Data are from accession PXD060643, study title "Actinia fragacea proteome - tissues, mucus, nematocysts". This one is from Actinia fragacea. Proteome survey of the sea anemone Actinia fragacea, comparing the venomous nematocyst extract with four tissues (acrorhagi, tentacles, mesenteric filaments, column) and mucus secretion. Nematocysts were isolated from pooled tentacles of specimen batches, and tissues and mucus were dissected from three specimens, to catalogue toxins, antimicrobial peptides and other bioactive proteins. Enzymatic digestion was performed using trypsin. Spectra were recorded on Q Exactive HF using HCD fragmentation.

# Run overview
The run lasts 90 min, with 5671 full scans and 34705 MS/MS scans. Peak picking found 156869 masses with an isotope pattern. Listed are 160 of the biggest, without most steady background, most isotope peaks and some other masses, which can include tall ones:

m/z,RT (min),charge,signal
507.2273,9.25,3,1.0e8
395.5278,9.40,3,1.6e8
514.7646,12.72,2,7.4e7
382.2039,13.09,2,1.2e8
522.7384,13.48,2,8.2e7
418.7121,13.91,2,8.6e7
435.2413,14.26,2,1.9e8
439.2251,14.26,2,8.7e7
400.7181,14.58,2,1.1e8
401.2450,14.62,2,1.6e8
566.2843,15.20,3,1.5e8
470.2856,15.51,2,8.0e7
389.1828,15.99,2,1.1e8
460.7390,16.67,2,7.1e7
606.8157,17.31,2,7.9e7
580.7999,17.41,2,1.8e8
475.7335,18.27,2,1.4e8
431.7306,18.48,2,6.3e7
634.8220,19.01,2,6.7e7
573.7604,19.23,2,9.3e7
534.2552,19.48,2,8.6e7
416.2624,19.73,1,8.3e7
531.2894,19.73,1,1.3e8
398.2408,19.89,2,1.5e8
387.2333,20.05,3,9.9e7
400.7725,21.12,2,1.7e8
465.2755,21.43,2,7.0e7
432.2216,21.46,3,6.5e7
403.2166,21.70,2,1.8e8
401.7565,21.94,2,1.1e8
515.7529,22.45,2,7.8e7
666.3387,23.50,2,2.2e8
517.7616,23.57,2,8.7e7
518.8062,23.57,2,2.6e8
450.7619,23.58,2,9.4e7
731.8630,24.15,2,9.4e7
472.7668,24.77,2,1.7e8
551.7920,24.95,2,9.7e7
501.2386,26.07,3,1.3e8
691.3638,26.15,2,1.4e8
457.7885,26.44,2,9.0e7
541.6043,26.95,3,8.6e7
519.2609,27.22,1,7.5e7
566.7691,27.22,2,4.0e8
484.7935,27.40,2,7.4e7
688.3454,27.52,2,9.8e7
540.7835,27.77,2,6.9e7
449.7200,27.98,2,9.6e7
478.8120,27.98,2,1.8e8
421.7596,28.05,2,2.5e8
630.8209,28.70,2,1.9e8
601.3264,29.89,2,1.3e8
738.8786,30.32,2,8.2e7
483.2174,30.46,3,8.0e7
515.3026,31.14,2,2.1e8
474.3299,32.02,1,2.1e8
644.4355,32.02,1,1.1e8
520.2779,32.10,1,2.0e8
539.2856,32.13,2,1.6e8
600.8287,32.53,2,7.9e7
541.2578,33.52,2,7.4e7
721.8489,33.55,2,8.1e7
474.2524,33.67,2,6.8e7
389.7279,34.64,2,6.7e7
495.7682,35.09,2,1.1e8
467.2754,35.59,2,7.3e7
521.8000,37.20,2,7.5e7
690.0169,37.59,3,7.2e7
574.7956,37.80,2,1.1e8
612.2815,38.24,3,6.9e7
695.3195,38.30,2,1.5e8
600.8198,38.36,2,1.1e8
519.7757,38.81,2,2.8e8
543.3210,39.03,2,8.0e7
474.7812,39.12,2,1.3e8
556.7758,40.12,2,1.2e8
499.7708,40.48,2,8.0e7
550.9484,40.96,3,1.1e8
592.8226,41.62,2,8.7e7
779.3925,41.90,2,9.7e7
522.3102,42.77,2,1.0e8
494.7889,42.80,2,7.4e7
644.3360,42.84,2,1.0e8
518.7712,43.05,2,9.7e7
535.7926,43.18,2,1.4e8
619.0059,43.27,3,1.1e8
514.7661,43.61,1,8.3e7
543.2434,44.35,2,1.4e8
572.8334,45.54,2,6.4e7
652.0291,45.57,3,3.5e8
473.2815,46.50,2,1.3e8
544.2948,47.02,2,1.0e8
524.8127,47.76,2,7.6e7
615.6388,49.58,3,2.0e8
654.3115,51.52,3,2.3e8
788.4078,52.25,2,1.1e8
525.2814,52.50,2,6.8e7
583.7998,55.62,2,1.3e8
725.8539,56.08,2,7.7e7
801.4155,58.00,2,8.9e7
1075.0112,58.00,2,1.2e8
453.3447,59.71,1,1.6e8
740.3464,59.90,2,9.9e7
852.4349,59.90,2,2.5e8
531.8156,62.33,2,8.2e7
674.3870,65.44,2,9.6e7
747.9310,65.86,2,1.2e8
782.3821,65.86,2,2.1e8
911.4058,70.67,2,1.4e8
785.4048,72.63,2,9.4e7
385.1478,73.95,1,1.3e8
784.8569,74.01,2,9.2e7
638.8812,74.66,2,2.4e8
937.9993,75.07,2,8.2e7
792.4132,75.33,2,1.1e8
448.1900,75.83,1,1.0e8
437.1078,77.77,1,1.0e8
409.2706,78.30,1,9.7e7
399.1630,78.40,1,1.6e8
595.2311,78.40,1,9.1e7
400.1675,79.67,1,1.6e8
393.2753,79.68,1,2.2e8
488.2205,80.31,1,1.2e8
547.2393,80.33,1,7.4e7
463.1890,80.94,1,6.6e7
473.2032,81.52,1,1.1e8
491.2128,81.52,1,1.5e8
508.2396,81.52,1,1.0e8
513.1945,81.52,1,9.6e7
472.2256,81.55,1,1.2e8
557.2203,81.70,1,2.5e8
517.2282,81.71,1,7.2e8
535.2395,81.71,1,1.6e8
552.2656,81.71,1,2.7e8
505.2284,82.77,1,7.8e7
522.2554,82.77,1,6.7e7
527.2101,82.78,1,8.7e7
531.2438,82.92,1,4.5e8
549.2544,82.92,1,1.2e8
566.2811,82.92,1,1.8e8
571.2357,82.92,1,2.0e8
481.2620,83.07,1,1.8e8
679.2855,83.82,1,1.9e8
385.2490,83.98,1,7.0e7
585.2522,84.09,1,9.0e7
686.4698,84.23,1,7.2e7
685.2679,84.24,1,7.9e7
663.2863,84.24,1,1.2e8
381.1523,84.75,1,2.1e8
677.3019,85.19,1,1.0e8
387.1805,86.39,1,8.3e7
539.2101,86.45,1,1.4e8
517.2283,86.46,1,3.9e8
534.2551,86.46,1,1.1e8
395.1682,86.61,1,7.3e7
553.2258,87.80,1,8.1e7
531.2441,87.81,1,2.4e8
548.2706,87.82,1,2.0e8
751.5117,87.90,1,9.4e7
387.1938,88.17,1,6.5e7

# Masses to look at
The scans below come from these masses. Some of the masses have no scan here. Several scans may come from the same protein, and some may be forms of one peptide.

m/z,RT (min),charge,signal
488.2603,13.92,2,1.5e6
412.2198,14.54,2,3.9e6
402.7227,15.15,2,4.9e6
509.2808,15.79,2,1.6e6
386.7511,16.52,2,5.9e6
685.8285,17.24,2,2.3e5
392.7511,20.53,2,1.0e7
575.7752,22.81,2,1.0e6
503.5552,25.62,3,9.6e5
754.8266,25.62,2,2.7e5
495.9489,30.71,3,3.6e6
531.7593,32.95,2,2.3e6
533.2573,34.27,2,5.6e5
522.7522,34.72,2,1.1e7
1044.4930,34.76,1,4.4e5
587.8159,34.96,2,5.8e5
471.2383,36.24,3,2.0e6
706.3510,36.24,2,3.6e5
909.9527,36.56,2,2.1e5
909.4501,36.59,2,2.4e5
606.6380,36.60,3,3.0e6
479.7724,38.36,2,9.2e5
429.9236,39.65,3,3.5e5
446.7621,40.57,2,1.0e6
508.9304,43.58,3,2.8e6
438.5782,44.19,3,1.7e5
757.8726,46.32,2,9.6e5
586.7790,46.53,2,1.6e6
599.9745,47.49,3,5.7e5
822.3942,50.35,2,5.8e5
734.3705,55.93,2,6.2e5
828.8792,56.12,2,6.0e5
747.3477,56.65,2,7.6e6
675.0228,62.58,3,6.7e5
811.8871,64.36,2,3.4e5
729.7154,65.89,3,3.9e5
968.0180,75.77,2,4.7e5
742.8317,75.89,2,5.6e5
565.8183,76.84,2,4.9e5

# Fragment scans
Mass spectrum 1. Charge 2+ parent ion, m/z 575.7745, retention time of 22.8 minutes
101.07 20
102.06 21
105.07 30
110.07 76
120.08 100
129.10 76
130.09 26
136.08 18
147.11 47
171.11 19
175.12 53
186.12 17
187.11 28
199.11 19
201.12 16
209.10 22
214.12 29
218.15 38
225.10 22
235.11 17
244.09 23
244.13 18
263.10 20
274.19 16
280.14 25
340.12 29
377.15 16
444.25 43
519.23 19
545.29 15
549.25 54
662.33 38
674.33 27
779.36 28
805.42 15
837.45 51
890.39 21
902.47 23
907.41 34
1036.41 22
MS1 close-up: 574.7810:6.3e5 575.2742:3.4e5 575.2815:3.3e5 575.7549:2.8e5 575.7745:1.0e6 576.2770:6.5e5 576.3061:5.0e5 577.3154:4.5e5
Best candidate: SGVQDDMTVAK, 85%
From: Aldehyde dehydrogenase, mitochondrial-like (LOC116289167, A0A6P8H691, Actinia tenebrosa)
Explained peaks: y(1) 147.11; y(2) 218.15; y(7) 779.36; y(8) 907.41; b(3) 244.13; y(1)-H2O 129.10; y(1)-NH3 130.09; y(2)-NH3 201.12; y(8)-NH3 890.39; immonium Q 101.07

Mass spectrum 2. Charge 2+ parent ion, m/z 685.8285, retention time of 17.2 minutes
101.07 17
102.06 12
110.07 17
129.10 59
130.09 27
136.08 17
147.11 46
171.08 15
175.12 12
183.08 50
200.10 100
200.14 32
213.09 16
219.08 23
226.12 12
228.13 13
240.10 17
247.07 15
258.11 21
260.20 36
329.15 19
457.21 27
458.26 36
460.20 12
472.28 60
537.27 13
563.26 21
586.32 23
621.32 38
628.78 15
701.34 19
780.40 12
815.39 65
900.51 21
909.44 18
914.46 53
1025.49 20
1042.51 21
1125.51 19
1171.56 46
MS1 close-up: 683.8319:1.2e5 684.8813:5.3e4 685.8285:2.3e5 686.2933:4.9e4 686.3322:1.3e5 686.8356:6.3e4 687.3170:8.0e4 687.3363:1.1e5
Best candidate: AQEQVNDNPDIK, 99%
From: Aldehyde dehydrogenase, mitochondrial-like (LOC116289167, A0A6P8H691, Actinia tenebrosa)
Explained peaks: y(1) 147.11; y(2) 260.20; y(4) 472.28; y(5) 586.32; y(6) 701.34; y(7) 815.39; y(8) 914.46; y(9) 1042.51; y(10) 1171.56; b(2) 200.10; b(3) 329.15; b(4) 457.21; y(1)-H2O 129.10; y(1)-NH3 130.09; y(9)-NH3 1025.49; b(2)-NH3 183.08; int(QV-CO) 200.14; int(PD) 213.09; int(QV) 228.13; int(QE-H2O) 240.10; int(QE) 258.11; immonium Q 101.07; immonium E 102.06

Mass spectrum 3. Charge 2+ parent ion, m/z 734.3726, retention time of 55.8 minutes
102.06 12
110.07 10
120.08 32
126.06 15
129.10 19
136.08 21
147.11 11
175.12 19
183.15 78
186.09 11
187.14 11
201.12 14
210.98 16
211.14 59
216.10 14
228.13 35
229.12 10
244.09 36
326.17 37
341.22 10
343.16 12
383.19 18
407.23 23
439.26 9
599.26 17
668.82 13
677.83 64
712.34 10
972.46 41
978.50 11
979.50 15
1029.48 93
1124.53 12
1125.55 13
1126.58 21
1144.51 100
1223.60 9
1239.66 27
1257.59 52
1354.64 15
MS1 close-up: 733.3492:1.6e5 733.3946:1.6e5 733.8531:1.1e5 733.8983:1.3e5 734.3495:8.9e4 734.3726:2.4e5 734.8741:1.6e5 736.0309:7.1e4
Best candidate: IPLDGPYLC(cam)YTR, 99%
From: Aldehyde dehydrogenase, mitochondrial-like (LOC116289167, A0A6P8H691, Actinia tenebrosa)
Explained peaks: y(1) 175.12; y(4) 599.26; y(5) 712.34; y(7) 972.46; y(8) 1029.48; y(9) 1144.51; y(10) 1257.59; y(11) 1354.64; y(11)^2 677.83; b(2) 211.14; b(4) 439.26; y(11)-H2O^2 668.82; a(2) 183.15; int(LD-CO) 201.12; int(LD) 229.12; int(PLD) 326.17; int(PLDG) 383.19; immonium Y 136.08

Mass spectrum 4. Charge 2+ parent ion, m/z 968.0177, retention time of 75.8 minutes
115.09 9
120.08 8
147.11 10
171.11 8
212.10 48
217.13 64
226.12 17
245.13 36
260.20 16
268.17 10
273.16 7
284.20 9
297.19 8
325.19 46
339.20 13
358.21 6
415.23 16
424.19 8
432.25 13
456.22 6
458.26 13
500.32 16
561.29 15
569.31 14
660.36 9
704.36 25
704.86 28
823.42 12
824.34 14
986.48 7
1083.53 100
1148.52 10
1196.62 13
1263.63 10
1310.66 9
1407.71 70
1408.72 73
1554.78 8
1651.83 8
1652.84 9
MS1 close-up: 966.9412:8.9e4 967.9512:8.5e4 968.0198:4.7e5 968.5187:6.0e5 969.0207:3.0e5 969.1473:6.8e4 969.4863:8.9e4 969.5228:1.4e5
Best candidate: LGLPFPNLPYYVEGDLK, 99%
From: glutathione transferase (LOC116306842, A0A6P8IZ88, Actinia tenebrosa)
Explained peaks: y(1) 147.11; y(2) 260.20; y(4) 432.25; y(5) 561.29; y(6) 660.36; y(7) 823.42; y(8) 986.48; y(9) 1083.53; y(10) 1196.62; y(11) 1310.66; y(12) 1407.71; y(12)^2 704.36; y(13) 1554.78; y(14) 1651.83; b(2) 171.11; b(3) 284.20; int(PN) 212.10; int(PF-CO) 217.13; int(PF) 245.13; int(GLP) 268.17; int(PNL) 325.19; int(LPF) 358.21; int(GLPF) 415.23; int(PYY) 424.19; int(PFPN) 456.22; int(PFPNL) 569.31; immonium F 120.08; y(12)^2 iso1 704.86; y(12) iso1 1408.72; y(14) iso1 1652.84

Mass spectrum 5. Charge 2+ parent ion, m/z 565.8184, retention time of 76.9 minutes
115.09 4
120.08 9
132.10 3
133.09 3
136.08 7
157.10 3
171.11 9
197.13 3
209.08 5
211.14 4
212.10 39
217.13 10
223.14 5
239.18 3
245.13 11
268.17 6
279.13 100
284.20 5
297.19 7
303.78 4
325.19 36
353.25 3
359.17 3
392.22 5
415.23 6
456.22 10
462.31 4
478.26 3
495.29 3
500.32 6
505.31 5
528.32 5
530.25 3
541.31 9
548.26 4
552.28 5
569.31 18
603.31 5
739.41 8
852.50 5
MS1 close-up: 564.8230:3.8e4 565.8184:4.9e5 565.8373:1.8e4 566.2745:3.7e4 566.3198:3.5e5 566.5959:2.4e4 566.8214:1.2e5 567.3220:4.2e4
Compared with scan 4, the neutral mass is about 804.40 Da lighter. Shared peaks include that scan's b(2) and b(3). Moved by the same mass: scan 4's y(9) to 279.13 (y(2) here), y(10) to 392.22 (y(3) here), y(12) to 603.31 (y(5) here).
Best candidate: LGLPFPNLPY, 99%
From: glutathione transferase (LOC116306842, A0A6P8IZ88, Actinia tenebrosa)
Explained peaks: y(2) 279.13; y(3) 392.22; y(5) 603.31; b(2) 171.11; b(3) 284.20; b(5) 528.32; b(7) 739.41; b(8) 852.50; a(5) 500.32; int(LP) 211.14; int(PN) 212.10; int(PF-CO) 217.13; int(PF) 245.13; int(GLP) 268.17; int(PNL) 325.19; int(FPN) 359.17; int(GLPF) 415.23; int(PFPN) 456.22; int(PFPNL) 569.31; immonium F 120.08; immonium Y 136.08

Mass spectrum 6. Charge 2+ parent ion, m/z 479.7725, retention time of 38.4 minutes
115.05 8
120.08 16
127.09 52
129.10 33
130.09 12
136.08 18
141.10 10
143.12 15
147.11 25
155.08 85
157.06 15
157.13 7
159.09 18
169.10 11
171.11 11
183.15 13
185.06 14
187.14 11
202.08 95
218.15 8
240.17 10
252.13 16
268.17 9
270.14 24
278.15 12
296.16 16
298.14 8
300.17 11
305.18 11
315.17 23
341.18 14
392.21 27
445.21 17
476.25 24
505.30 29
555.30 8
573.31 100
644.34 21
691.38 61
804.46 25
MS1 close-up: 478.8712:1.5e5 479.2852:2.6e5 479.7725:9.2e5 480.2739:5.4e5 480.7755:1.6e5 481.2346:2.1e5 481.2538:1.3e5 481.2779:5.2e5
Best candidate: GPIWLSSAK, 99%
From: Deleted in malignant brain tumors 1 protein-like isoform X1 (LOC116287703, A0A6P8H1H4, Actinia tenebrosa)
Explained peaks: y(1) 147.11; y(2) 218.15; y(3) 305.18; y(4) 392.21; y(5) 505.30; y(6) 691.38; y(7) 804.46; b(2) 155.08; b(3) 268.17; y(1)-H2O 129.10; y(1)-NH3 130.09; a(2) 127.09; a(3) 240.17; immonium W 159.09

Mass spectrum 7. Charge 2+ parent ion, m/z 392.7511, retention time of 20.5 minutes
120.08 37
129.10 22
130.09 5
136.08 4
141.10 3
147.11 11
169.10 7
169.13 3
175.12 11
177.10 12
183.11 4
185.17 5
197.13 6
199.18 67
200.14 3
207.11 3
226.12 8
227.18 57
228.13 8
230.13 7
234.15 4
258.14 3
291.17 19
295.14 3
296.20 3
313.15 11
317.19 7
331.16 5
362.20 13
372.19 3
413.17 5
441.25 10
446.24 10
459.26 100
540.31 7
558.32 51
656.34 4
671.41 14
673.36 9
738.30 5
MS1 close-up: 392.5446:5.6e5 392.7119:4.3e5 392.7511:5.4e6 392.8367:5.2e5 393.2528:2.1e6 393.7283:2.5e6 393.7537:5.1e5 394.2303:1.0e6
Best candidate: ILVPAGSK, 99%
From: Acetyltransferase component of pyruvate dehydrogenase complex (LOC116297632, A0A6P8I1U6, Actinia tenebrosa)
Explained peaks: y(1) 147.11; y(2) 234.15; y(3) 291.17; y(4) 362.20; y(5) 459.26; y(5)^2 230.13; y(6) 558.32; y(7) 671.41; b(2) 227.18; y(1)-H2O 129.10; y(1)-NH3 130.09; y(5)-H2O 441.25; y(6)-H2O 540.31; a(2) 199.18; int(PA-CO) 141.10; int(PA) 169.10; int(VP-CO) 169.13; int(VP) 197.13; int(PAG) 226.12; int(PAGS) 313.15

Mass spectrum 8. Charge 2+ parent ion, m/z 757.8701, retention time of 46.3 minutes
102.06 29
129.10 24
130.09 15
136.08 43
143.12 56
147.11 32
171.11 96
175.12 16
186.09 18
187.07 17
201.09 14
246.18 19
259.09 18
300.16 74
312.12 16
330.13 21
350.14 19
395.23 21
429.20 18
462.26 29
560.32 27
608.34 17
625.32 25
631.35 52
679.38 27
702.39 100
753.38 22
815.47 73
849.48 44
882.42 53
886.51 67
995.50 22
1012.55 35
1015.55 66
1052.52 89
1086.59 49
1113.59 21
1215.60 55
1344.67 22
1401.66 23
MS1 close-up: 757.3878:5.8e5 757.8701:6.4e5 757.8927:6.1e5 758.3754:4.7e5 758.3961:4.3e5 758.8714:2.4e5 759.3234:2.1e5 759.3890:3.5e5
Best candidate: LGEYGLEQYSEVK, 99%
From: Aldehyde dehydrogenase, mitochondrial-like (LOC116289167, A0A6P8H691, Actinia tenebrosa)
Explained peaks: y(1) 147.11; y(2) 246.18; y(4) 462.26; y(5) 625.32; y(6) 753.38; y(7) 882.42; y(8) 995.50; y(9) 1052.52; y(10) 1215.60; y(12) 1401.66; b(2) 171.11; b(3) 300.16; y(1)-H2O 129.10; y(1)-NH3 130.09; a(2) 143.12; int(GE) 187.07; int(GEY) 350.14; immonium E 102.06; immonium Y 136.08

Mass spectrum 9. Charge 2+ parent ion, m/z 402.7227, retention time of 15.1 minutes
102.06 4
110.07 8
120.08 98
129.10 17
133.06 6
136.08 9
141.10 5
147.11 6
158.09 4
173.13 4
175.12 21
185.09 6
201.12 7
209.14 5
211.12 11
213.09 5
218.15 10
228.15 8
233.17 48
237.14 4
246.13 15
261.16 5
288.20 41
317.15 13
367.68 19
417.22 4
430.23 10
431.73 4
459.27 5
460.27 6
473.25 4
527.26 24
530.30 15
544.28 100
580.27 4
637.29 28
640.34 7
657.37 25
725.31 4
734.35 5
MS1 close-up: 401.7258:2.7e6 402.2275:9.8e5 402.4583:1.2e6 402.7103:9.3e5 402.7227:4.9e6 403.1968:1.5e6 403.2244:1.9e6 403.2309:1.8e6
Best candidate: FIARPSN, 98%
From: glutathione transferase (LOC116306842, A0A6P8IZ88, Actinia tenebrosa)
Explained peaks: y(1) 133.06; y(3) 317.15; y(4) 473.25; y(5) 544.28; y(6) 657.37; b(2) 261.16; y(5)-NH3 527.26; y(6)-NH3 640.34; a(2) 233.17; int(PS) 185.09; int(AR) 228.15; immonium F 120.08

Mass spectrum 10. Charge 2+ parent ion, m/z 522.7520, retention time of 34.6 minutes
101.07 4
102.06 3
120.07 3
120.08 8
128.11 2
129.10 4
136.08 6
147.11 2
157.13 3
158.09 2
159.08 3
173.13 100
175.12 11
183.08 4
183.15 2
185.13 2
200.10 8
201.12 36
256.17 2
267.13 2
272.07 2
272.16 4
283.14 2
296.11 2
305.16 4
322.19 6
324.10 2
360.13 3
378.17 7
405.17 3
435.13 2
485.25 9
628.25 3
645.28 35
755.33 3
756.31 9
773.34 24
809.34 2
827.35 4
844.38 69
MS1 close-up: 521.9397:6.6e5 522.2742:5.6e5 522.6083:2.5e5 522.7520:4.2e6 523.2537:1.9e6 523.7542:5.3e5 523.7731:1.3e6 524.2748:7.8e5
Best candidate: SLAQC(cam)YFR, 99%
From: Deleted in malignant brain tumors 1 protein-like (LOC116292171, A0A6P8HHI3, Actinia tenebrosa)
Explained peaks: y(1) 175.12; y(2) 322.19; y(3) 485.25; y(4) 645.28; y(5) 773.34; y(6) 844.38; b(2) 201.12; b(3) 272.16; y(1)-NH3 158.09; y(2)-NH3 305.16; y(4)-NH3 628.25; y(5)-NH3 756.31; y(6)-NH3 827.35; a(2) 173.13; int(LA-CO) 157.13; int(LA) 185.13; int(AQ) 200.10; int(C(cam)Y-CO) 296.11; int(C(cam)Y) 324.10; int(AQC(cam)) 360.13; immonium Q 101.07; immonium F 120.08; immonium Y 136.08

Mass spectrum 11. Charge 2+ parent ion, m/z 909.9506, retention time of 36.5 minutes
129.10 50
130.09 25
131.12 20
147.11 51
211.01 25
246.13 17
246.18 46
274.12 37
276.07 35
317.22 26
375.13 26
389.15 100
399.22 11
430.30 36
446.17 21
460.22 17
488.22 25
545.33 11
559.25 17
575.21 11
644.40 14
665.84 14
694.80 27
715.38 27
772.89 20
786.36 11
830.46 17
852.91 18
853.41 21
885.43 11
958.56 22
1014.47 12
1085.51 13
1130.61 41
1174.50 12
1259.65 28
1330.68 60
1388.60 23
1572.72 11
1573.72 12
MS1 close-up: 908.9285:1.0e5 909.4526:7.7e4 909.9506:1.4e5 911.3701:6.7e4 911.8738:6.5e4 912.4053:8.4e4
Best candidate: IC(cam)DVAEGDKADVDLAVK selected as M+1, 99%
From: Aldehyde dehydrogenase, mitochondrial-like (LOC116289167, A0A6P8H691, Actinia tenebrosa)
Explained peaks: y(1) 147.11; y(2) 246.18; y(3) 317.22; y(4) 430.30; y(5) 545.33; y(6) 644.40; y(8) 830.46; y(9) 958.56; y(11) 1130.61; y(12) 1259.65; y(13) 1330.68; y(13)^2 665.84; y(14)^2 715.38; y(15)^2 772.89; y(16)^2 852.91; b(2) 274.12; b(3) 389.15; b(4) 488.22; b(5) 559.25; b(11) 1174.50; b(13) 1388.60; b(13)^2 694.80; b(15) 1572.72; y(1)-H2O 129.10; y(1)-NH3 130.09; a(2) 246.13; a(4) 460.22; int(C(cam)D) 276.07; int(C(cam)DV) 375.13; int(VDLA) 399.22; int(C(cam)DVA) 446.17; y(16)^2 iso1 853.41; b(15) iso1 1573.72

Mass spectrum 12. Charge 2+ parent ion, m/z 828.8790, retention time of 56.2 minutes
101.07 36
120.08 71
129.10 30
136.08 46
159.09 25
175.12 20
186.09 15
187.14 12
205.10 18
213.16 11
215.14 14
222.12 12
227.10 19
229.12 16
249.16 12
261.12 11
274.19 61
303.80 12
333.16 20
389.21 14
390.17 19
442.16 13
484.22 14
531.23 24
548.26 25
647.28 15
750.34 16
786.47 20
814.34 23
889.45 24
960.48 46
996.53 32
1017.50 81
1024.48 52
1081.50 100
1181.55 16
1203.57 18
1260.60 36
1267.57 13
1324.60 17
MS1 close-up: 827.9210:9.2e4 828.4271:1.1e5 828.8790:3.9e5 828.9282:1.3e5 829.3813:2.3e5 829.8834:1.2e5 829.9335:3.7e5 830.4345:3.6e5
Best candidate: FGQGWGPIYM(ox)DDVR, 99%
From: Deleted in malignant brain tumors 1 protein-like (LOC116292171, A0A6P8HHI3, Actinia tenebrosa)
Explained peaks: y(1) 175.12; y(2) 274.19; y(3) 389.21; y(6) 814.34; y(8) 1024.48; y(9) 1081.50; y(10) 1267.57; y(11) 1324.60; b(2) 205.10; b(3) 333.16; y(6)-CH4SO 750.34; y(8)-CH4SO 960.48; y(9)-CH4SO 1017.50; y(10)-CH4SO 1203.57; y(11)-CH4SO 1260.60; int(GQ) 186.09; immonium Q 101.07; immonium F 120.08; immonium Y 136.08; immonium W 159.09

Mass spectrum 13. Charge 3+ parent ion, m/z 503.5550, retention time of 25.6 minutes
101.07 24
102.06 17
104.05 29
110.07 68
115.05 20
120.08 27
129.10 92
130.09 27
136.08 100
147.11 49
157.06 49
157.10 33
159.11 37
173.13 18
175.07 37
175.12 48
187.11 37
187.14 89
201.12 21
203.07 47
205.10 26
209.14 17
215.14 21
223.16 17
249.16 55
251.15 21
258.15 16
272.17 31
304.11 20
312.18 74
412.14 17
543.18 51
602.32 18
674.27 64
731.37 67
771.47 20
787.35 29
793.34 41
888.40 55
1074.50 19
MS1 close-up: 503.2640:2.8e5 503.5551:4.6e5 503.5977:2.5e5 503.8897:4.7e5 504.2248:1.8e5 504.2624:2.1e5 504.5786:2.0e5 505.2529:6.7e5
Best candidate: SDTMSVTLSC(cam)DHR, 99%
From: Acetyltransferase component of pyruvate dehydrogenase complex (LOC116297632, A0A6P8I1U6, Actinia tenebrosa)
Explained peaks: y(1) 175.12; y(2) 312.18; y(5) 674.27; y(6) 787.35; y(7) 888.40; y(9) 1074.50; b(2) 203.07; b(3) 304.11; y(3)-H2O^2 205.10; a(2) 175.07; immonium M 104.05; immonium H 110.07

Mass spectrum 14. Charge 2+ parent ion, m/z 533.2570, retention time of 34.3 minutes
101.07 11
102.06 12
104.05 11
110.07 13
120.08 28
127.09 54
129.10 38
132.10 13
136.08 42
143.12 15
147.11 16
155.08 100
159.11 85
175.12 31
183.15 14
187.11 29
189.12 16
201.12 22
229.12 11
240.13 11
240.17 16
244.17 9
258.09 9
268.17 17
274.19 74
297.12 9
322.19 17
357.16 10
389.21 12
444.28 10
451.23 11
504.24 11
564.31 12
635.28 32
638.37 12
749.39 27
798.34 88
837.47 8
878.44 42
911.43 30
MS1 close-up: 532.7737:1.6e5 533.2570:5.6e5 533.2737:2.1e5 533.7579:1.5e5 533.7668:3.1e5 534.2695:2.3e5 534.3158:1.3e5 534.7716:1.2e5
Against scan 12, the neutral mass is about 591.24 Da lighter. Recurring here: that scan's y(1), y(2) and y(3).
Best candidate: GPIYMDDVR, 99%
From: Deleted in malignant brain tumors 1 protein-like (LOC116292171, A0A6P8HHI3, Actinia tenebrosa)
Explained peaks: y(1) 175.12; y(2) 274.19; y(3) 389.21; y(4) 504.24; y(5) 635.28; y(6) 798.34; y(7) 911.43; b(2) 155.08; b(3) 268.17; a(2) 127.09; a(3) 240.17; immonium M 104.05; immonium Y 136.08

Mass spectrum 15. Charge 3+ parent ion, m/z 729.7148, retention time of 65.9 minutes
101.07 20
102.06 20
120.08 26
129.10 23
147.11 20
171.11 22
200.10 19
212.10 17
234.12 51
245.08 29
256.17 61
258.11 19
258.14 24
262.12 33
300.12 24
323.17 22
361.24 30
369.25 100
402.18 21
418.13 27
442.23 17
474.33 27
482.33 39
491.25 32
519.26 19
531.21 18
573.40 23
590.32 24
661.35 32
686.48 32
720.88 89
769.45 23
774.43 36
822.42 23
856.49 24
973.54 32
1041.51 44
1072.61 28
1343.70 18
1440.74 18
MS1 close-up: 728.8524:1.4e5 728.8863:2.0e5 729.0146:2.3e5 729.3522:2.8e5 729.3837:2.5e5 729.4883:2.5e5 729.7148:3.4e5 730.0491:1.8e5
Best candidate: NFSAVINPPQAC(cam)ILAVGGTEK selected as M+1, 85%
From: Acetyltransferase component of pyruvate dehydrogenase complex (LOC116297632, A0A6P8I1U6, Actinia tenebrosa)
Explained peaks: y(1) 147.11; y(5) 491.25; y(6) 590.32; y(7) 661.35; y(8) 774.43; y(13) 1343.70; y(14) 1440.74; y(14)^2 720.88; b(2) 262.12; b(5) 519.26; y(1)-H2O 129.10; y(2)-H2O 258.14; b(4)-H2O 402.18; a(2) 234.12; int(PPQ) 323.17; immonium Q 101.07; immonium E 102.06; immonium F 120.08

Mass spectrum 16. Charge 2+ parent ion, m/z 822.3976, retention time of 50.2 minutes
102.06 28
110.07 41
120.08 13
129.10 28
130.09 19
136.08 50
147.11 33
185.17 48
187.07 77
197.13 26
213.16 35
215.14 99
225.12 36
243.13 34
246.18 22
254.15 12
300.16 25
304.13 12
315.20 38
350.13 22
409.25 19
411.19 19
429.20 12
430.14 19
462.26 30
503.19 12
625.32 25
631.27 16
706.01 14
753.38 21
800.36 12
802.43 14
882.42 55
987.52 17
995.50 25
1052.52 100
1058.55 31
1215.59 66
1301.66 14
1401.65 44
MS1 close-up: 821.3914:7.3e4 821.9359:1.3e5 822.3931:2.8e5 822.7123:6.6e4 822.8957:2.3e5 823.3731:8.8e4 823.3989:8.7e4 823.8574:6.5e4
Compared with scan 8, this peptide measures about 129.06 Da heavier. Recurring here: that scan's y(4), y(5), y(6), y(7), y(8), y(9), y(10) and y(12).
Best candidate: ELGEYGLEQYSEVK, 99%
From: Aldehyde dehydrogenase, mitochondrial-like (LOC116289167, A0A6P8H691, Actinia tenebrosa)
Explained peaks: y(1) 147.11; y(2) 246.18; y(4) 462.26; y(5) 625.32; y(6) 753.38; y(7) 882.42; y(8) 995.50; y(9) 1052.52; y(10) 1215.59; y(12) 1401.65; b(2) 243.13; b(3) 300.16; b(4) 429.20; y(1)-H2O 129.10; y(1)-NH3 130.09; b(2)-H2O 225.12; b(4)-H2O 411.19; b(6)-H2O 631.27; a(1) 102.06; a(2) 215.14; int(GE) 187.07; int(GEY) 350.13; immonium Y 136.08

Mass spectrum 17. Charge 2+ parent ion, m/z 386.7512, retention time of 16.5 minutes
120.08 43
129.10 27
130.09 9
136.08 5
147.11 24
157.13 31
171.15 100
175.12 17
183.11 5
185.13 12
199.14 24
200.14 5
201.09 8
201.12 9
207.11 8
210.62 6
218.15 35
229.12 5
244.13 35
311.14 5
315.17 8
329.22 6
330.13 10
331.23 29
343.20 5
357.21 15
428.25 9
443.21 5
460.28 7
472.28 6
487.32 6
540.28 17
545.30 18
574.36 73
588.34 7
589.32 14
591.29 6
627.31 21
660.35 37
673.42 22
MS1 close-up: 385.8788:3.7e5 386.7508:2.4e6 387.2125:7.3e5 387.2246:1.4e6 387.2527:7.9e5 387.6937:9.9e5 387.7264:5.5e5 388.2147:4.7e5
Best candidate: VVSGVIAK, 99%
From: Death-associated protein 1-like (LOC116287174, A0A6P8GZT7, Actinia tenebrosa)
Explained peaks: y(1) 147.11; y(2) 218.15; y(3) 331.23; y(5) 487.32; y(6) 574.36; y(7) 673.42; b(2) 199.14; b(4) 343.20; y(1)-H2O 129.10; y(1)-NH3 130.09; y(2)-H2O 200.14; y(2)-NH3 201.12; a(2) 171.15; int(IA-CO) 157.13; int(IA) 185.13; int(VSG) 244.13; int(SGVI) 357.21

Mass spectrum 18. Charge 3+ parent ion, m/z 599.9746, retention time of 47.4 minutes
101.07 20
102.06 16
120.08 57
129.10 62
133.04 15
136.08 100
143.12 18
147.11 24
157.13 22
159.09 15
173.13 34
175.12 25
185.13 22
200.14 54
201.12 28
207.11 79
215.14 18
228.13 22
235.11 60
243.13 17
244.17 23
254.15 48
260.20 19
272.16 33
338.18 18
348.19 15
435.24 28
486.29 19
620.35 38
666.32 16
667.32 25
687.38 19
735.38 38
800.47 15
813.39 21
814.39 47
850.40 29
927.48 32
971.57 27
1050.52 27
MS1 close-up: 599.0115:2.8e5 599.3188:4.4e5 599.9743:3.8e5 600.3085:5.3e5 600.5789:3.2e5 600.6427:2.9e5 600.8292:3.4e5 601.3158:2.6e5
Best candidate: AYIASLESLDN(deam)GKPYR, 99%
From: Aldehyde dehydrogenase, mitochondrial-like (LOC116289167, A0A6P8H691, Actinia tenebrosa)
Explained peaks: y(1) 175.12; y(2) 338.18; y(3) 435.24; y(5) 620.35; y(6) 735.38; y(7) 850.40; y(9) 1050.52; b(2) 235.11; b(3) 348.19; a(2) 207.11; int(IAS-H2O) 254.15; int(IAS) 272.16; immonium E 102.06; immonium Y 136.08

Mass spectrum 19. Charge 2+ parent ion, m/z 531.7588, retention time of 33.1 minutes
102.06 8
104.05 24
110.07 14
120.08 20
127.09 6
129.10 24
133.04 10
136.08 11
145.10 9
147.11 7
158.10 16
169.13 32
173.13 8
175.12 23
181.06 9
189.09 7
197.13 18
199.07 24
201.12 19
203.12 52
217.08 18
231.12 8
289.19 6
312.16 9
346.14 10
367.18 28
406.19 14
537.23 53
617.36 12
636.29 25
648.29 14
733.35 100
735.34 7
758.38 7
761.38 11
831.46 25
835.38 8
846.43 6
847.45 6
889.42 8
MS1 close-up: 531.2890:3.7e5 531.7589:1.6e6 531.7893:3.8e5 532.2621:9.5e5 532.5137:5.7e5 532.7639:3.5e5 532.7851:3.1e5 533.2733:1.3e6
Best candidate: no reliable match

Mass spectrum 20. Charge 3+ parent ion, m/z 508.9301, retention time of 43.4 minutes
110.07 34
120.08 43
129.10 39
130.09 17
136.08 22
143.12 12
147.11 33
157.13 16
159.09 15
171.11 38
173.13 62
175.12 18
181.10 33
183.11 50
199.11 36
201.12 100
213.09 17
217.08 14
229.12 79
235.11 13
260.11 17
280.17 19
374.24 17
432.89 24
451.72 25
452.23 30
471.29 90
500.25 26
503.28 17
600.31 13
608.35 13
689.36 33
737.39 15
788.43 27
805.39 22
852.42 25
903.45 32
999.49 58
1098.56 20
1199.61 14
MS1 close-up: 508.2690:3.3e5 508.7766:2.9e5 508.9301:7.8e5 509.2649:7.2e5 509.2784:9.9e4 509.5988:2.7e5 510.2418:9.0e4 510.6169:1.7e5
Best candidate: LDPTVFDEHPNLK, 99%
From: glutathione transferase (LOC116306842, A0A6P8IZ88, Actinia tenebrosa)
Explained peaks: y(1) 147.11; y(3) 374.24; y(4) 471.29; y(5) 608.35; y(6) 737.39; y(7) 852.42; y(8) 999.49; y(8)^2 500.25; y(9) 1098.56; y(10) 1199.61; y(10)^2 600.31; y(11)^3 432.89; b(2) 229.12; y(1)-H2O 129.10; y(1)-NH3 130.09; a(2) 201.12; int(PT-CO) 171.11; int(PT-H2O) 181.10; int(PT) 199.11; int(DP) 213.09; immonium H 110.07; immonium F 120.08

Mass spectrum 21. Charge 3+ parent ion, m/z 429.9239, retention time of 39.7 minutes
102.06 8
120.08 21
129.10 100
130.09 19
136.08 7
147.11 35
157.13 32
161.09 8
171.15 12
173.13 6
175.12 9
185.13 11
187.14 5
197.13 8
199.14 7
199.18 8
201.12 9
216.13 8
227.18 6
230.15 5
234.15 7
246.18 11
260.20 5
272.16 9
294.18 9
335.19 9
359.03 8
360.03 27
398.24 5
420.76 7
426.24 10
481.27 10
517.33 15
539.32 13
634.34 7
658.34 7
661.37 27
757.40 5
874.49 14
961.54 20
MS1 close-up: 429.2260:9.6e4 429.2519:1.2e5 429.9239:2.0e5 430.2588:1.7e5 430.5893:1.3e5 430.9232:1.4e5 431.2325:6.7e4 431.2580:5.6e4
Best candidate: ALTKDEISALVK, 99%
From: Uncharacterized protein LOC116289442 (LOC116289442, A0A6P8H761, Actinia tenebrosa)
Explained peaks: y(1) 147.11; y(2) 246.18; y(5) 517.33; y(8) 874.49; b(2) 185.13; b(6) 658.34; y(1)-H2O 129.10; y(1)-NH3 130.09; a(2) 157.13; int(ISA) 272.16; immonium E 102.06

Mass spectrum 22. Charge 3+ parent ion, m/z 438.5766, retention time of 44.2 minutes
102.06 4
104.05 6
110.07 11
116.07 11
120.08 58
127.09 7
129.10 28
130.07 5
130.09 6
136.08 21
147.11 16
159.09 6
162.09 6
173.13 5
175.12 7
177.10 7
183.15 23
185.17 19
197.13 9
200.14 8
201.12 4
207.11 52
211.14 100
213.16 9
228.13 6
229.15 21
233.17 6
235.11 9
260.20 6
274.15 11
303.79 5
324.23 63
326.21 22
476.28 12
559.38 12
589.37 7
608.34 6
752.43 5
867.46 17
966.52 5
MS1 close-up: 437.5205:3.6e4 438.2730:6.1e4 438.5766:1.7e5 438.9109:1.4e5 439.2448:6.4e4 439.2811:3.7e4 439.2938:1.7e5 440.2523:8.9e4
Best candidate: SLFVEYKVNSK, 90%
From: Uncharacterized protein LOC116296305 (LOC116296305, A0A6P8I638, Actinia tenebrosa)
Explained peaks: y(1) 147.11; b(2) 201.12; b(7) 867.46; b(8) 966.52; y(1)-H2O 129.10; y(1)-NH3 130.09; a(2) 173.13; immonium E 102.06; immonium F 120.08; immonium Y 136.08

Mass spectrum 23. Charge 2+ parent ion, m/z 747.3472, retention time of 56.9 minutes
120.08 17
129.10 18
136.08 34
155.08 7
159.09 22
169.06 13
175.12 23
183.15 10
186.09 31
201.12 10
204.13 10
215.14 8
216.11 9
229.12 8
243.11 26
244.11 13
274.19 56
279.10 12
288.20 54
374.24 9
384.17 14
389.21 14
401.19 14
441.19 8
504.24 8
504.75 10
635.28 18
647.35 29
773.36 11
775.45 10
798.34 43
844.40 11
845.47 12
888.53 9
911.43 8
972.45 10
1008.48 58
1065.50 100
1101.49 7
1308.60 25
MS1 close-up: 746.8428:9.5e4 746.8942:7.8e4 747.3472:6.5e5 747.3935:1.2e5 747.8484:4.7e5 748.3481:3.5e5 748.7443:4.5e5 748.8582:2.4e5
Compared with scan 14, the neutral mass is about 428.18 Da heavier. Recurring here: that scan's y(1), y(2), y(3), y(4), y(5), y(6) and y(7).
Best candidate: GQGWGPIYMDDVR, 99%
From: Deleted in malignant brain tumors 1 protein-like (LOC116292171, A0A6P8HHI3, Actinia tenebrosa)
Explained peaks: y(1) 175.12; y(2) 274.19; y(3) 389.21; y(4) 504.24; y(5) 635.28; y(6) 798.34; y(7) 911.43; y(8) 1008.48; y(8)^2 504.75; y(9) 1065.50; y(11) 1308.60; b(2) 186.09; b(3) 243.11; b(2)-NH3 169.06; int(GP) 155.08; int(GW-CO) 216.11; int(GW) 244.11; immonium Y 136.08; immonium W 159.09

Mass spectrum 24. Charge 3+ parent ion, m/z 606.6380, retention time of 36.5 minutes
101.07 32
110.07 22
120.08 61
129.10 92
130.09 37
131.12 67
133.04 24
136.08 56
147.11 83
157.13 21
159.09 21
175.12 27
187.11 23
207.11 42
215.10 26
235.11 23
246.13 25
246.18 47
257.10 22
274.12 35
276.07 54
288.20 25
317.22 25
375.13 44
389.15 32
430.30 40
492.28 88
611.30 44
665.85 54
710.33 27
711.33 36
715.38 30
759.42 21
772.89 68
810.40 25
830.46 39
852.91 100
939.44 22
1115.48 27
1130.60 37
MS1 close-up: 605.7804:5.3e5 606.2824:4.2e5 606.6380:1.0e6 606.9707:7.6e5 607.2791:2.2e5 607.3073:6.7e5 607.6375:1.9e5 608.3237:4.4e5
Best candidate: IC(cam)DVAEGDKADVDLAVK, 99%
From: Aldehyde dehydrogenase, mitochondrial-like (LOC116289167, A0A6P8H691, Actinia tenebrosa)
Explained peaks: y(1) 147.11; y(2) 246.18; y(3) 317.22; y(4) 430.30; y(7) 759.42; y(8) 830.46; y(11) 1130.60; y(13)^2 665.85; y(14)^2 715.38; y(15)^2 772.89; y(16)^2 852.91; b(2) 274.12; b(3) 389.15; y(1)-H2O 129.10; y(1)-NH3 130.09; a(2) 246.13; int(DV-CO) 187.11; int(DV) 215.10; int(C(cam)D) 276.07; int(C(cam)DV) 375.13; immonium C(cam) 133.04

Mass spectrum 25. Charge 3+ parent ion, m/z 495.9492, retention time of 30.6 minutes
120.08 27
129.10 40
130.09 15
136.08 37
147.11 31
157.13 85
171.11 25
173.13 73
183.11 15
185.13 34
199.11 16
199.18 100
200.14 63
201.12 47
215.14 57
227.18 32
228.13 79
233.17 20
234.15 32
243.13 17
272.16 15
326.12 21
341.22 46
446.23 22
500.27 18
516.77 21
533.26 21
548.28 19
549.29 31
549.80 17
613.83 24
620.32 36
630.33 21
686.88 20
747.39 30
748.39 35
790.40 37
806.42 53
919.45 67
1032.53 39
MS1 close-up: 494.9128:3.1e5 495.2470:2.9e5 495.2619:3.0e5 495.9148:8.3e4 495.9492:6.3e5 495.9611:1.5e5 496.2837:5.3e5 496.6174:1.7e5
Best candidate: ILNLIESGKNEGAK, 99%
From: Aldehyde dehydrogenase, mitochondrial-like (LOC116289167, A0A6P8H691, Actinia tenebrosa)
Explained peaks: y(1) 147.11; y(8) 790.40; y(9) 919.45; y(10) 1032.53; y(10)^2 516.77; y(12)^2 630.33; y(13)^2 686.88; b(2) 227.18; b(3) 341.22; y(1)-H2O 129.10; y(1)-NH3 130.09; y(2)-H2O 200.14; y(2)-NH3 201.12; a(2) 199.18

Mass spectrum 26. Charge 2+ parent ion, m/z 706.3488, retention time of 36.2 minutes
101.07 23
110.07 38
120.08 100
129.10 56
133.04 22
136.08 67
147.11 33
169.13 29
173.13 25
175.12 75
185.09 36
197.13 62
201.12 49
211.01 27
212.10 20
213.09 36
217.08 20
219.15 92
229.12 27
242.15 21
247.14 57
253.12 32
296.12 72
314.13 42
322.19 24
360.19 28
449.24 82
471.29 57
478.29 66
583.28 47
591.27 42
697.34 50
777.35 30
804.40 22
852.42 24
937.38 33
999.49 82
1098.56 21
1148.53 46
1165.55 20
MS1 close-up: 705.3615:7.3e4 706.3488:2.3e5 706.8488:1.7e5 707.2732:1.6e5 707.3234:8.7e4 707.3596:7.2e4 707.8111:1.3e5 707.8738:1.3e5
Relative to scan 20, the neutral mass is about 113.09 Da lighter. Recurring here: that scan's y(1), y(4), y(7), y(8) and y(9).
Best candidate: DPTVFDEHPNLK, 99%
From: glutathione transferase (LOC116306842, A0A6P8IZ88, Actinia tenebrosa)
Explained peaks: y(1) 147.11; y(4) 471.29; y(7) 852.42; y(8) 999.49; y(9) 1098.56; b(2) 213.09; b(3) 314.13; y(1)-H2O 129.10; y(6)-H2O^2 360.19; b(3)-H2O 296.12; a(2) 185.09; prec-H2O^2 697.34; immonium H 110.07; immonium F 120.08

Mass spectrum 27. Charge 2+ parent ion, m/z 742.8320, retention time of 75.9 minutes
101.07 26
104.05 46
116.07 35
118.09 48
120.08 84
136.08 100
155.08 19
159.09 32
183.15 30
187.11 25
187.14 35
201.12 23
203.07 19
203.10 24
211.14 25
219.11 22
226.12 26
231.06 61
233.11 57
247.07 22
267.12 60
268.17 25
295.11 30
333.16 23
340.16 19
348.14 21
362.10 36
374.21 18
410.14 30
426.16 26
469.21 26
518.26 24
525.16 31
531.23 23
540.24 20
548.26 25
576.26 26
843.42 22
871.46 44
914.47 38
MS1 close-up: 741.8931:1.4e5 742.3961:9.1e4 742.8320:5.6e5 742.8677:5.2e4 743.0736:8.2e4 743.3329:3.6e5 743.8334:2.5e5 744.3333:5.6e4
Best candidate: FGQGWGPIYMDDV, 99%
From: Deleted in malignant brain tumors 1 protein-like (LOC116292171, A0A6P8HHI3, Actinia tenebrosa)
Explained peaks: y(1) 118.09; y(2) 233.11; y(3) 348.14; b(3) 333.16; b(5) 576.26; b(8) 843.42; a(5) 548.26; int(GPI) 268.17; int(MDD) 362.10; int(PIY) 374.21; int(YMD) 410.14; int(YMDD) 525.16; immonium Q 101.07; immonium M 104.05; immonium F 120.08; immonium Y 136.08; immonium W 159.09

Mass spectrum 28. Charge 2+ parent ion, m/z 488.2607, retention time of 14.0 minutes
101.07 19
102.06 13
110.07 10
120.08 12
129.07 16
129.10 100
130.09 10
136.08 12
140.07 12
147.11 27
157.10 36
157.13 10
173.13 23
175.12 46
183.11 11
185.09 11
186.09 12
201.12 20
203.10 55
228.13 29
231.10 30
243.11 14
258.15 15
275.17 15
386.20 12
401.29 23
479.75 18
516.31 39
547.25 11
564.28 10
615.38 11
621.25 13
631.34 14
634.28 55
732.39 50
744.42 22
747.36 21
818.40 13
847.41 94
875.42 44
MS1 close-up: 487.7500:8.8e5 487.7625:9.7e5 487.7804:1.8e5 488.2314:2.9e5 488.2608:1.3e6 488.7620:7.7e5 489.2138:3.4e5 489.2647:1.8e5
Best candidate: KDTDDIIR, 99%
From: Aldehyde dehydrogenase, mitochondrial-like (LOC116289167, A0A6P8H691, Actinia tenebrosa)
Explained peaks: y(1) 175.12; y(3) 401.29; y(4) 516.31; y(5) 631.34; y(6) 732.39; y(7) 847.41; prec-NH3^2 479.75

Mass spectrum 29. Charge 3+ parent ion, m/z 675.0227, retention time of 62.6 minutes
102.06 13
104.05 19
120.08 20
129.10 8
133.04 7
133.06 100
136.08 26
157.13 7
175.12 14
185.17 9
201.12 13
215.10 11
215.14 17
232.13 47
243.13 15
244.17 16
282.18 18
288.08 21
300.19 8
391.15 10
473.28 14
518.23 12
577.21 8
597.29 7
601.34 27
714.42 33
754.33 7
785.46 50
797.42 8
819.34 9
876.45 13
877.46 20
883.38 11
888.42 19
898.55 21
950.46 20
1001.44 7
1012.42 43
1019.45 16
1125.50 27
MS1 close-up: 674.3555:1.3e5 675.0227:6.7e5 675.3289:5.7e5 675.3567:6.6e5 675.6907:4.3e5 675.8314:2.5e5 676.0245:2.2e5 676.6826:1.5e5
Best candidate: ATHLSEDEELLALQNALR, 99%
From: Urocanate hydratase (LOC116301404, A0A6P8IHL3, Actinia tenebrosa)
Explained peaks: y(1) 175.12; y(4) 473.28; y(5) 601.34; y(6) 714.42; y(7) 785.46; y(8) 898.55; b(8) 883.38; b(9) 1012.42; b(10) 1125.50; immonium E 102.06

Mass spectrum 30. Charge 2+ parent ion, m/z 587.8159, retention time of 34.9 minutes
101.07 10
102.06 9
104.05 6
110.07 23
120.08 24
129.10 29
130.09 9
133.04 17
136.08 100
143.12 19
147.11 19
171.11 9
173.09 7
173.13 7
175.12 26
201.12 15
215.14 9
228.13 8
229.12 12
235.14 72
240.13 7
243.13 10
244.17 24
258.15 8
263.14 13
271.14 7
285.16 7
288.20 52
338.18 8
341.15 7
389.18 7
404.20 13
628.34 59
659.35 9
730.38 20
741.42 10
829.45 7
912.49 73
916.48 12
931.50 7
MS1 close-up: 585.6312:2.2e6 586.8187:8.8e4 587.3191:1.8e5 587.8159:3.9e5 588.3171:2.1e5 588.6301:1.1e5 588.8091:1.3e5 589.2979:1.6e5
Best candidate: YVGNLPQDIR, 99%
From: Serine/arginine-rich splicing factor 1B-like (LOC116287873, A0A6P8HD20, Actinia tenebrosa)
Explained peaks: y(1) 175.12; y(2) 288.20; y(5) 628.34; y(6) 741.42; y(8) 912.49; b(2) 263.14; a(2) 235.14; int(DI-CO) 201.12; int(NL) 228.13; int(DI) 229.12; int(VGN) 271.14; int(GNL) 285.16; int(PQD) 341.15; immonium Q 101.07; immonium Y 136.08

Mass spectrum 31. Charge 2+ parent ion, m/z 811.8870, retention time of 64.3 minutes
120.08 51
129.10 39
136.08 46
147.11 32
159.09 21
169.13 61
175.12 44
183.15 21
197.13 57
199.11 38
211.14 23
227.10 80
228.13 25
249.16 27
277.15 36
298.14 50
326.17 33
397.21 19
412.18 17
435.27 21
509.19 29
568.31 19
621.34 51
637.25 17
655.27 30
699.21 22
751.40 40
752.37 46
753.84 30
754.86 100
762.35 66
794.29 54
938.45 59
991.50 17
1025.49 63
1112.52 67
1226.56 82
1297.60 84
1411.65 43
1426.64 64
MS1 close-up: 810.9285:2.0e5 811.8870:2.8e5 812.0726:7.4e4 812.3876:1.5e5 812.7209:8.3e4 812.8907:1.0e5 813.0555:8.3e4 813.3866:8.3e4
Best candidate: VPEANSSWMGEFIR, 99%
From: Acetyltransferase component of pyruvate dehydrogenase complex (LOC116297632, A0A6P8I1U6, Actinia tenebrosa)
Explained peaks: y(1) 175.12; y(3) 435.27; y(5) 621.34; y(6) 752.37; y(7) 938.45; y(8) 1025.49; y(9) 1112.52; y(10) 1226.56; y(11) 1297.60; y(12) 1426.64; y(13)^2 762.35; b(2) 197.13; b(3) 326.17; b(4) 397.21; y(13)-NH3^2 753.84; a(2) 169.13; int(PE-CO) 199.11; int(PE) 227.10; int(PEA) 298.14; int(PEAN) 412.18; immonium F 120.08; immonium W 159.09

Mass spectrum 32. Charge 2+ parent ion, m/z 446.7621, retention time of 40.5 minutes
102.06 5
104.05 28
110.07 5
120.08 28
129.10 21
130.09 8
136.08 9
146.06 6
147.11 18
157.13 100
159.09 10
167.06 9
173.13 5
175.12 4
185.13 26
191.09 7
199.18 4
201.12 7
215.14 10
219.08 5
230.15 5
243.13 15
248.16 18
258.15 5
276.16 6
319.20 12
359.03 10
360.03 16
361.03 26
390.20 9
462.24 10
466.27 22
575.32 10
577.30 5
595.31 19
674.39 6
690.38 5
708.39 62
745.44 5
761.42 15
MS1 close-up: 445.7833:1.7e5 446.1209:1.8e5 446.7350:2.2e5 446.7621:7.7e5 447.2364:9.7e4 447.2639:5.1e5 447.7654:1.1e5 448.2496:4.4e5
Best candidate: AILEFATK, 99%
From: Uncharacterized protein LOC116293739 (LOC116293739, A0A6P8HWM3, Actinia tenebrosa)
Explained peaks: y(1) 147.11; y(2) 248.16; y(3) 319.20; y(4) 466.27; y(5) 595.31; y(6) 708.39; b(2) 185.13; y(1)-H2O 129.10; y(1)-NH3 130.09; y(2)-H2O 230.15; y(5)-H2O 577.30; y(6)-H2O 690.38; a(2) 157.13; int(LE-CO) 215.14; int(LE) 243.13; int(LEF) 390.20; immonium E 102.06; immonium F 120.08

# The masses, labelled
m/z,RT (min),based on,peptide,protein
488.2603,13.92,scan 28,KDTDDIIR,"Aldehyde dehydrogenase, mitochondrial-like (A0A6P8H691)"
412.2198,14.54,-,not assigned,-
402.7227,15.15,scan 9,FIARPSN,glutathione transferase (A0A6P8IZ88)
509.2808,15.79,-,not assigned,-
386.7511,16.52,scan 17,VVSGVIAK,Death-associated protein 1-like (A0A6P8GZT7)
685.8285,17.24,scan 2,AQEQVNDNPDIK,"Aldehyde dehydrogenase, mitochondrial-like (A0A6P8H691)"
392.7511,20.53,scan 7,ILVPAGSK,Acetyltransferase component of pyruvate dehydrogenase complex (A0A6P8I1U6)
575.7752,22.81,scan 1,SGVQDDMTVAK,"Aldehyde dehydrogenase, mitochondrial-like (A0A6P8H691)"
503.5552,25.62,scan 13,SDTMSVTLSC(cam)DHR,Acetyltransferase component of pyruvate dehydrogenase complex (A0A6P8I1U6)
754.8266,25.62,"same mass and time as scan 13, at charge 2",SDTMSVTLSC(cam)DHR,Acetyltransferase component of pyruvate dehydrogenase complex (A0A6P8I1U6)
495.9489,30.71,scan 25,ILNLIESGKNEGAK,"Aldehyde dehydrogenase, mitochondrial-like (A0A6P8H691)"
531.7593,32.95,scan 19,not assigned,-
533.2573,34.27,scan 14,GPIYMDDVR,Deleted in malignant brain tumors 1 protein-like (A0A6P8HHI3)
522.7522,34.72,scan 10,SLAQC(cam)YFR,Deleted in malignant brain tumors 1 protein-like (A0A6P8HHI3)
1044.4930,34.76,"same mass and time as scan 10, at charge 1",SLAQC(cam)YFR,Deleted in malignant brain tumors 1 protein-like (A0A6P8HHI3)
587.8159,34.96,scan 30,YVGNLPQDIR,Serine/arginine-rich splicing factor 1B-like (A0A6P8HD20)
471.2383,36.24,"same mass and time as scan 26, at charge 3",DPTVFDEHPNLK,glutathione transferase (A0A6P8IZ88)
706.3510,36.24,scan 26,DPTVFDEHPNLK,glutathione transferase (A0A6P8IZ88)
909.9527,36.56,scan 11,IC(cam)DVAEGDKADVDLAVK selected as M+1,"Aldehyde dehydrogenase, mitochondrial-like (A0A6P8H691)"
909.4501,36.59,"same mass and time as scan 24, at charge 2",IC(cam)DVAEGDKADVDLAVK,"Aldehyde dehydrogenase, mitochondrial-like (A0A6P8H691)"
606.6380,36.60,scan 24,IC(cam)DVAEGDKADVDLAVK,"Aldehyde dehydrogenase, mitochondrial-like (A0A6P8H691)"
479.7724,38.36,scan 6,GPIWLSSAK,Deleted in malignant brain tumors 1 protein-like isoform X1 (A0A6P8H1H4)
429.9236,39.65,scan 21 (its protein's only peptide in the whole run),ALTKDEISALVK,Uncharacterized protein LOC116289442 (A0A6P8H761) (rests on one peptide)
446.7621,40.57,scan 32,AILEFATK,Uncharacterized protein LOC116293739 (A0A6P8HWM3)
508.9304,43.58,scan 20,LDPTVFDEHPNLK,glutathione transferase (A0A6P8IZ88)
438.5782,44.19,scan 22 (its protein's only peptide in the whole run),SLFVEYKVNSK,Uncharacterized protein LOC116296305 (A0A6P8I638) (rests on one peptide)
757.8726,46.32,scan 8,LGEYGLEQYSEVK,"Aldehyde dehydrogenase, mitochondrial-like (A0A6P8H691)"
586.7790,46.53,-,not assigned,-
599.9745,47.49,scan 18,AYIASLESLDN(deam)GKPYR,"Aldehyde dehydrogenase, mitochondrial-like (A0A6P8H691)"
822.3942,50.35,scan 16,ELGEYGLEQYSEVK,"Aldehyde dehydrogenase, mitochondrial-like (A0A6P8H691)"
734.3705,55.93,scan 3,IPLDGPYLC(cam)YTR,"Aldehyde dehydrogenase, mitochondrial-like (A0A6P8H691)"
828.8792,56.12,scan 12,FGQGWGPIYM(ox)DDVR,Deleted in malignant brain tumors 1 protein-like (A0A6P8HHI3)
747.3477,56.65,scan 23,GQGWGPIYMDDVR,Deleted in malignant brain tumors 1 protein-like (A0A6P8HHI3)
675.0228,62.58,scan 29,ATHLSEDEELLALQNALR,Urocanate hydratase (A0A6P8IHL3)
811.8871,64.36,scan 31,VPEANSSWMGEFIR,Acetyltransferase component of pyruvate dehydrogenase complex (A0A6P8I1U6)
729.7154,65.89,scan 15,NFSAVINPPQAC(cam)ILAVGGTEK selected as M+1,Acetyltransferase component of pyruvate dehydrogenase complex (A0A6P8I1U6)
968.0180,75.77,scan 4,LGLPFPNLPYYVEGDLK,glutathione transferase (A0A6P8IZ88)
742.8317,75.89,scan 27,FGQGWGPIYMDDV,Deleted in malignant brain tumors 1 protein-like (A0A6P8HHI3)
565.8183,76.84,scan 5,LGLPFPNLPY,glutathione transferase (A0A6P8IZ88)

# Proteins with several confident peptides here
- Scans 1, 2, 3, 8, 11, 16, 18, 24, 25 and 28: 9 peptides of Aldehyde dehydrogenase, mitochondrial-like (LOC116289167, A0A6P8H691, Actinia tenebrosa). These scans cover residues 31-42, 72-88, 124-139, 168-179, 377-390, 411-421, 435-442 and 500-513 of its 524 residues.
- Scans 4, 5, 9, 20 and 26: 5 peptides of glutathione transferase (LOC116306842, A0A6P8IZ88, Actinia tenebrosa). These scans cover residues 54-70, 172-184 and 221-227 of its 227 residues.
- Scans 7, 13, 15 and 31: 4 peptides of Acetyltransferase component of pyruvate dehydrogenase complex (LOC116297632, A0A6P8I1U6, Actinia tenebrosa). These scans cover residues 126-133, 341-354, 425-445 and 460-472 of its 498 residues.
- Scans 10, 12, 14, 23 and 27: 5 peptides of Deleted in malignant brain tumors 1 protein-like (LOC116292171, A0A6P8HHI3, Actinia tenebrosa). These scans cover residues 189-202 and 209-216 of its 243 residues.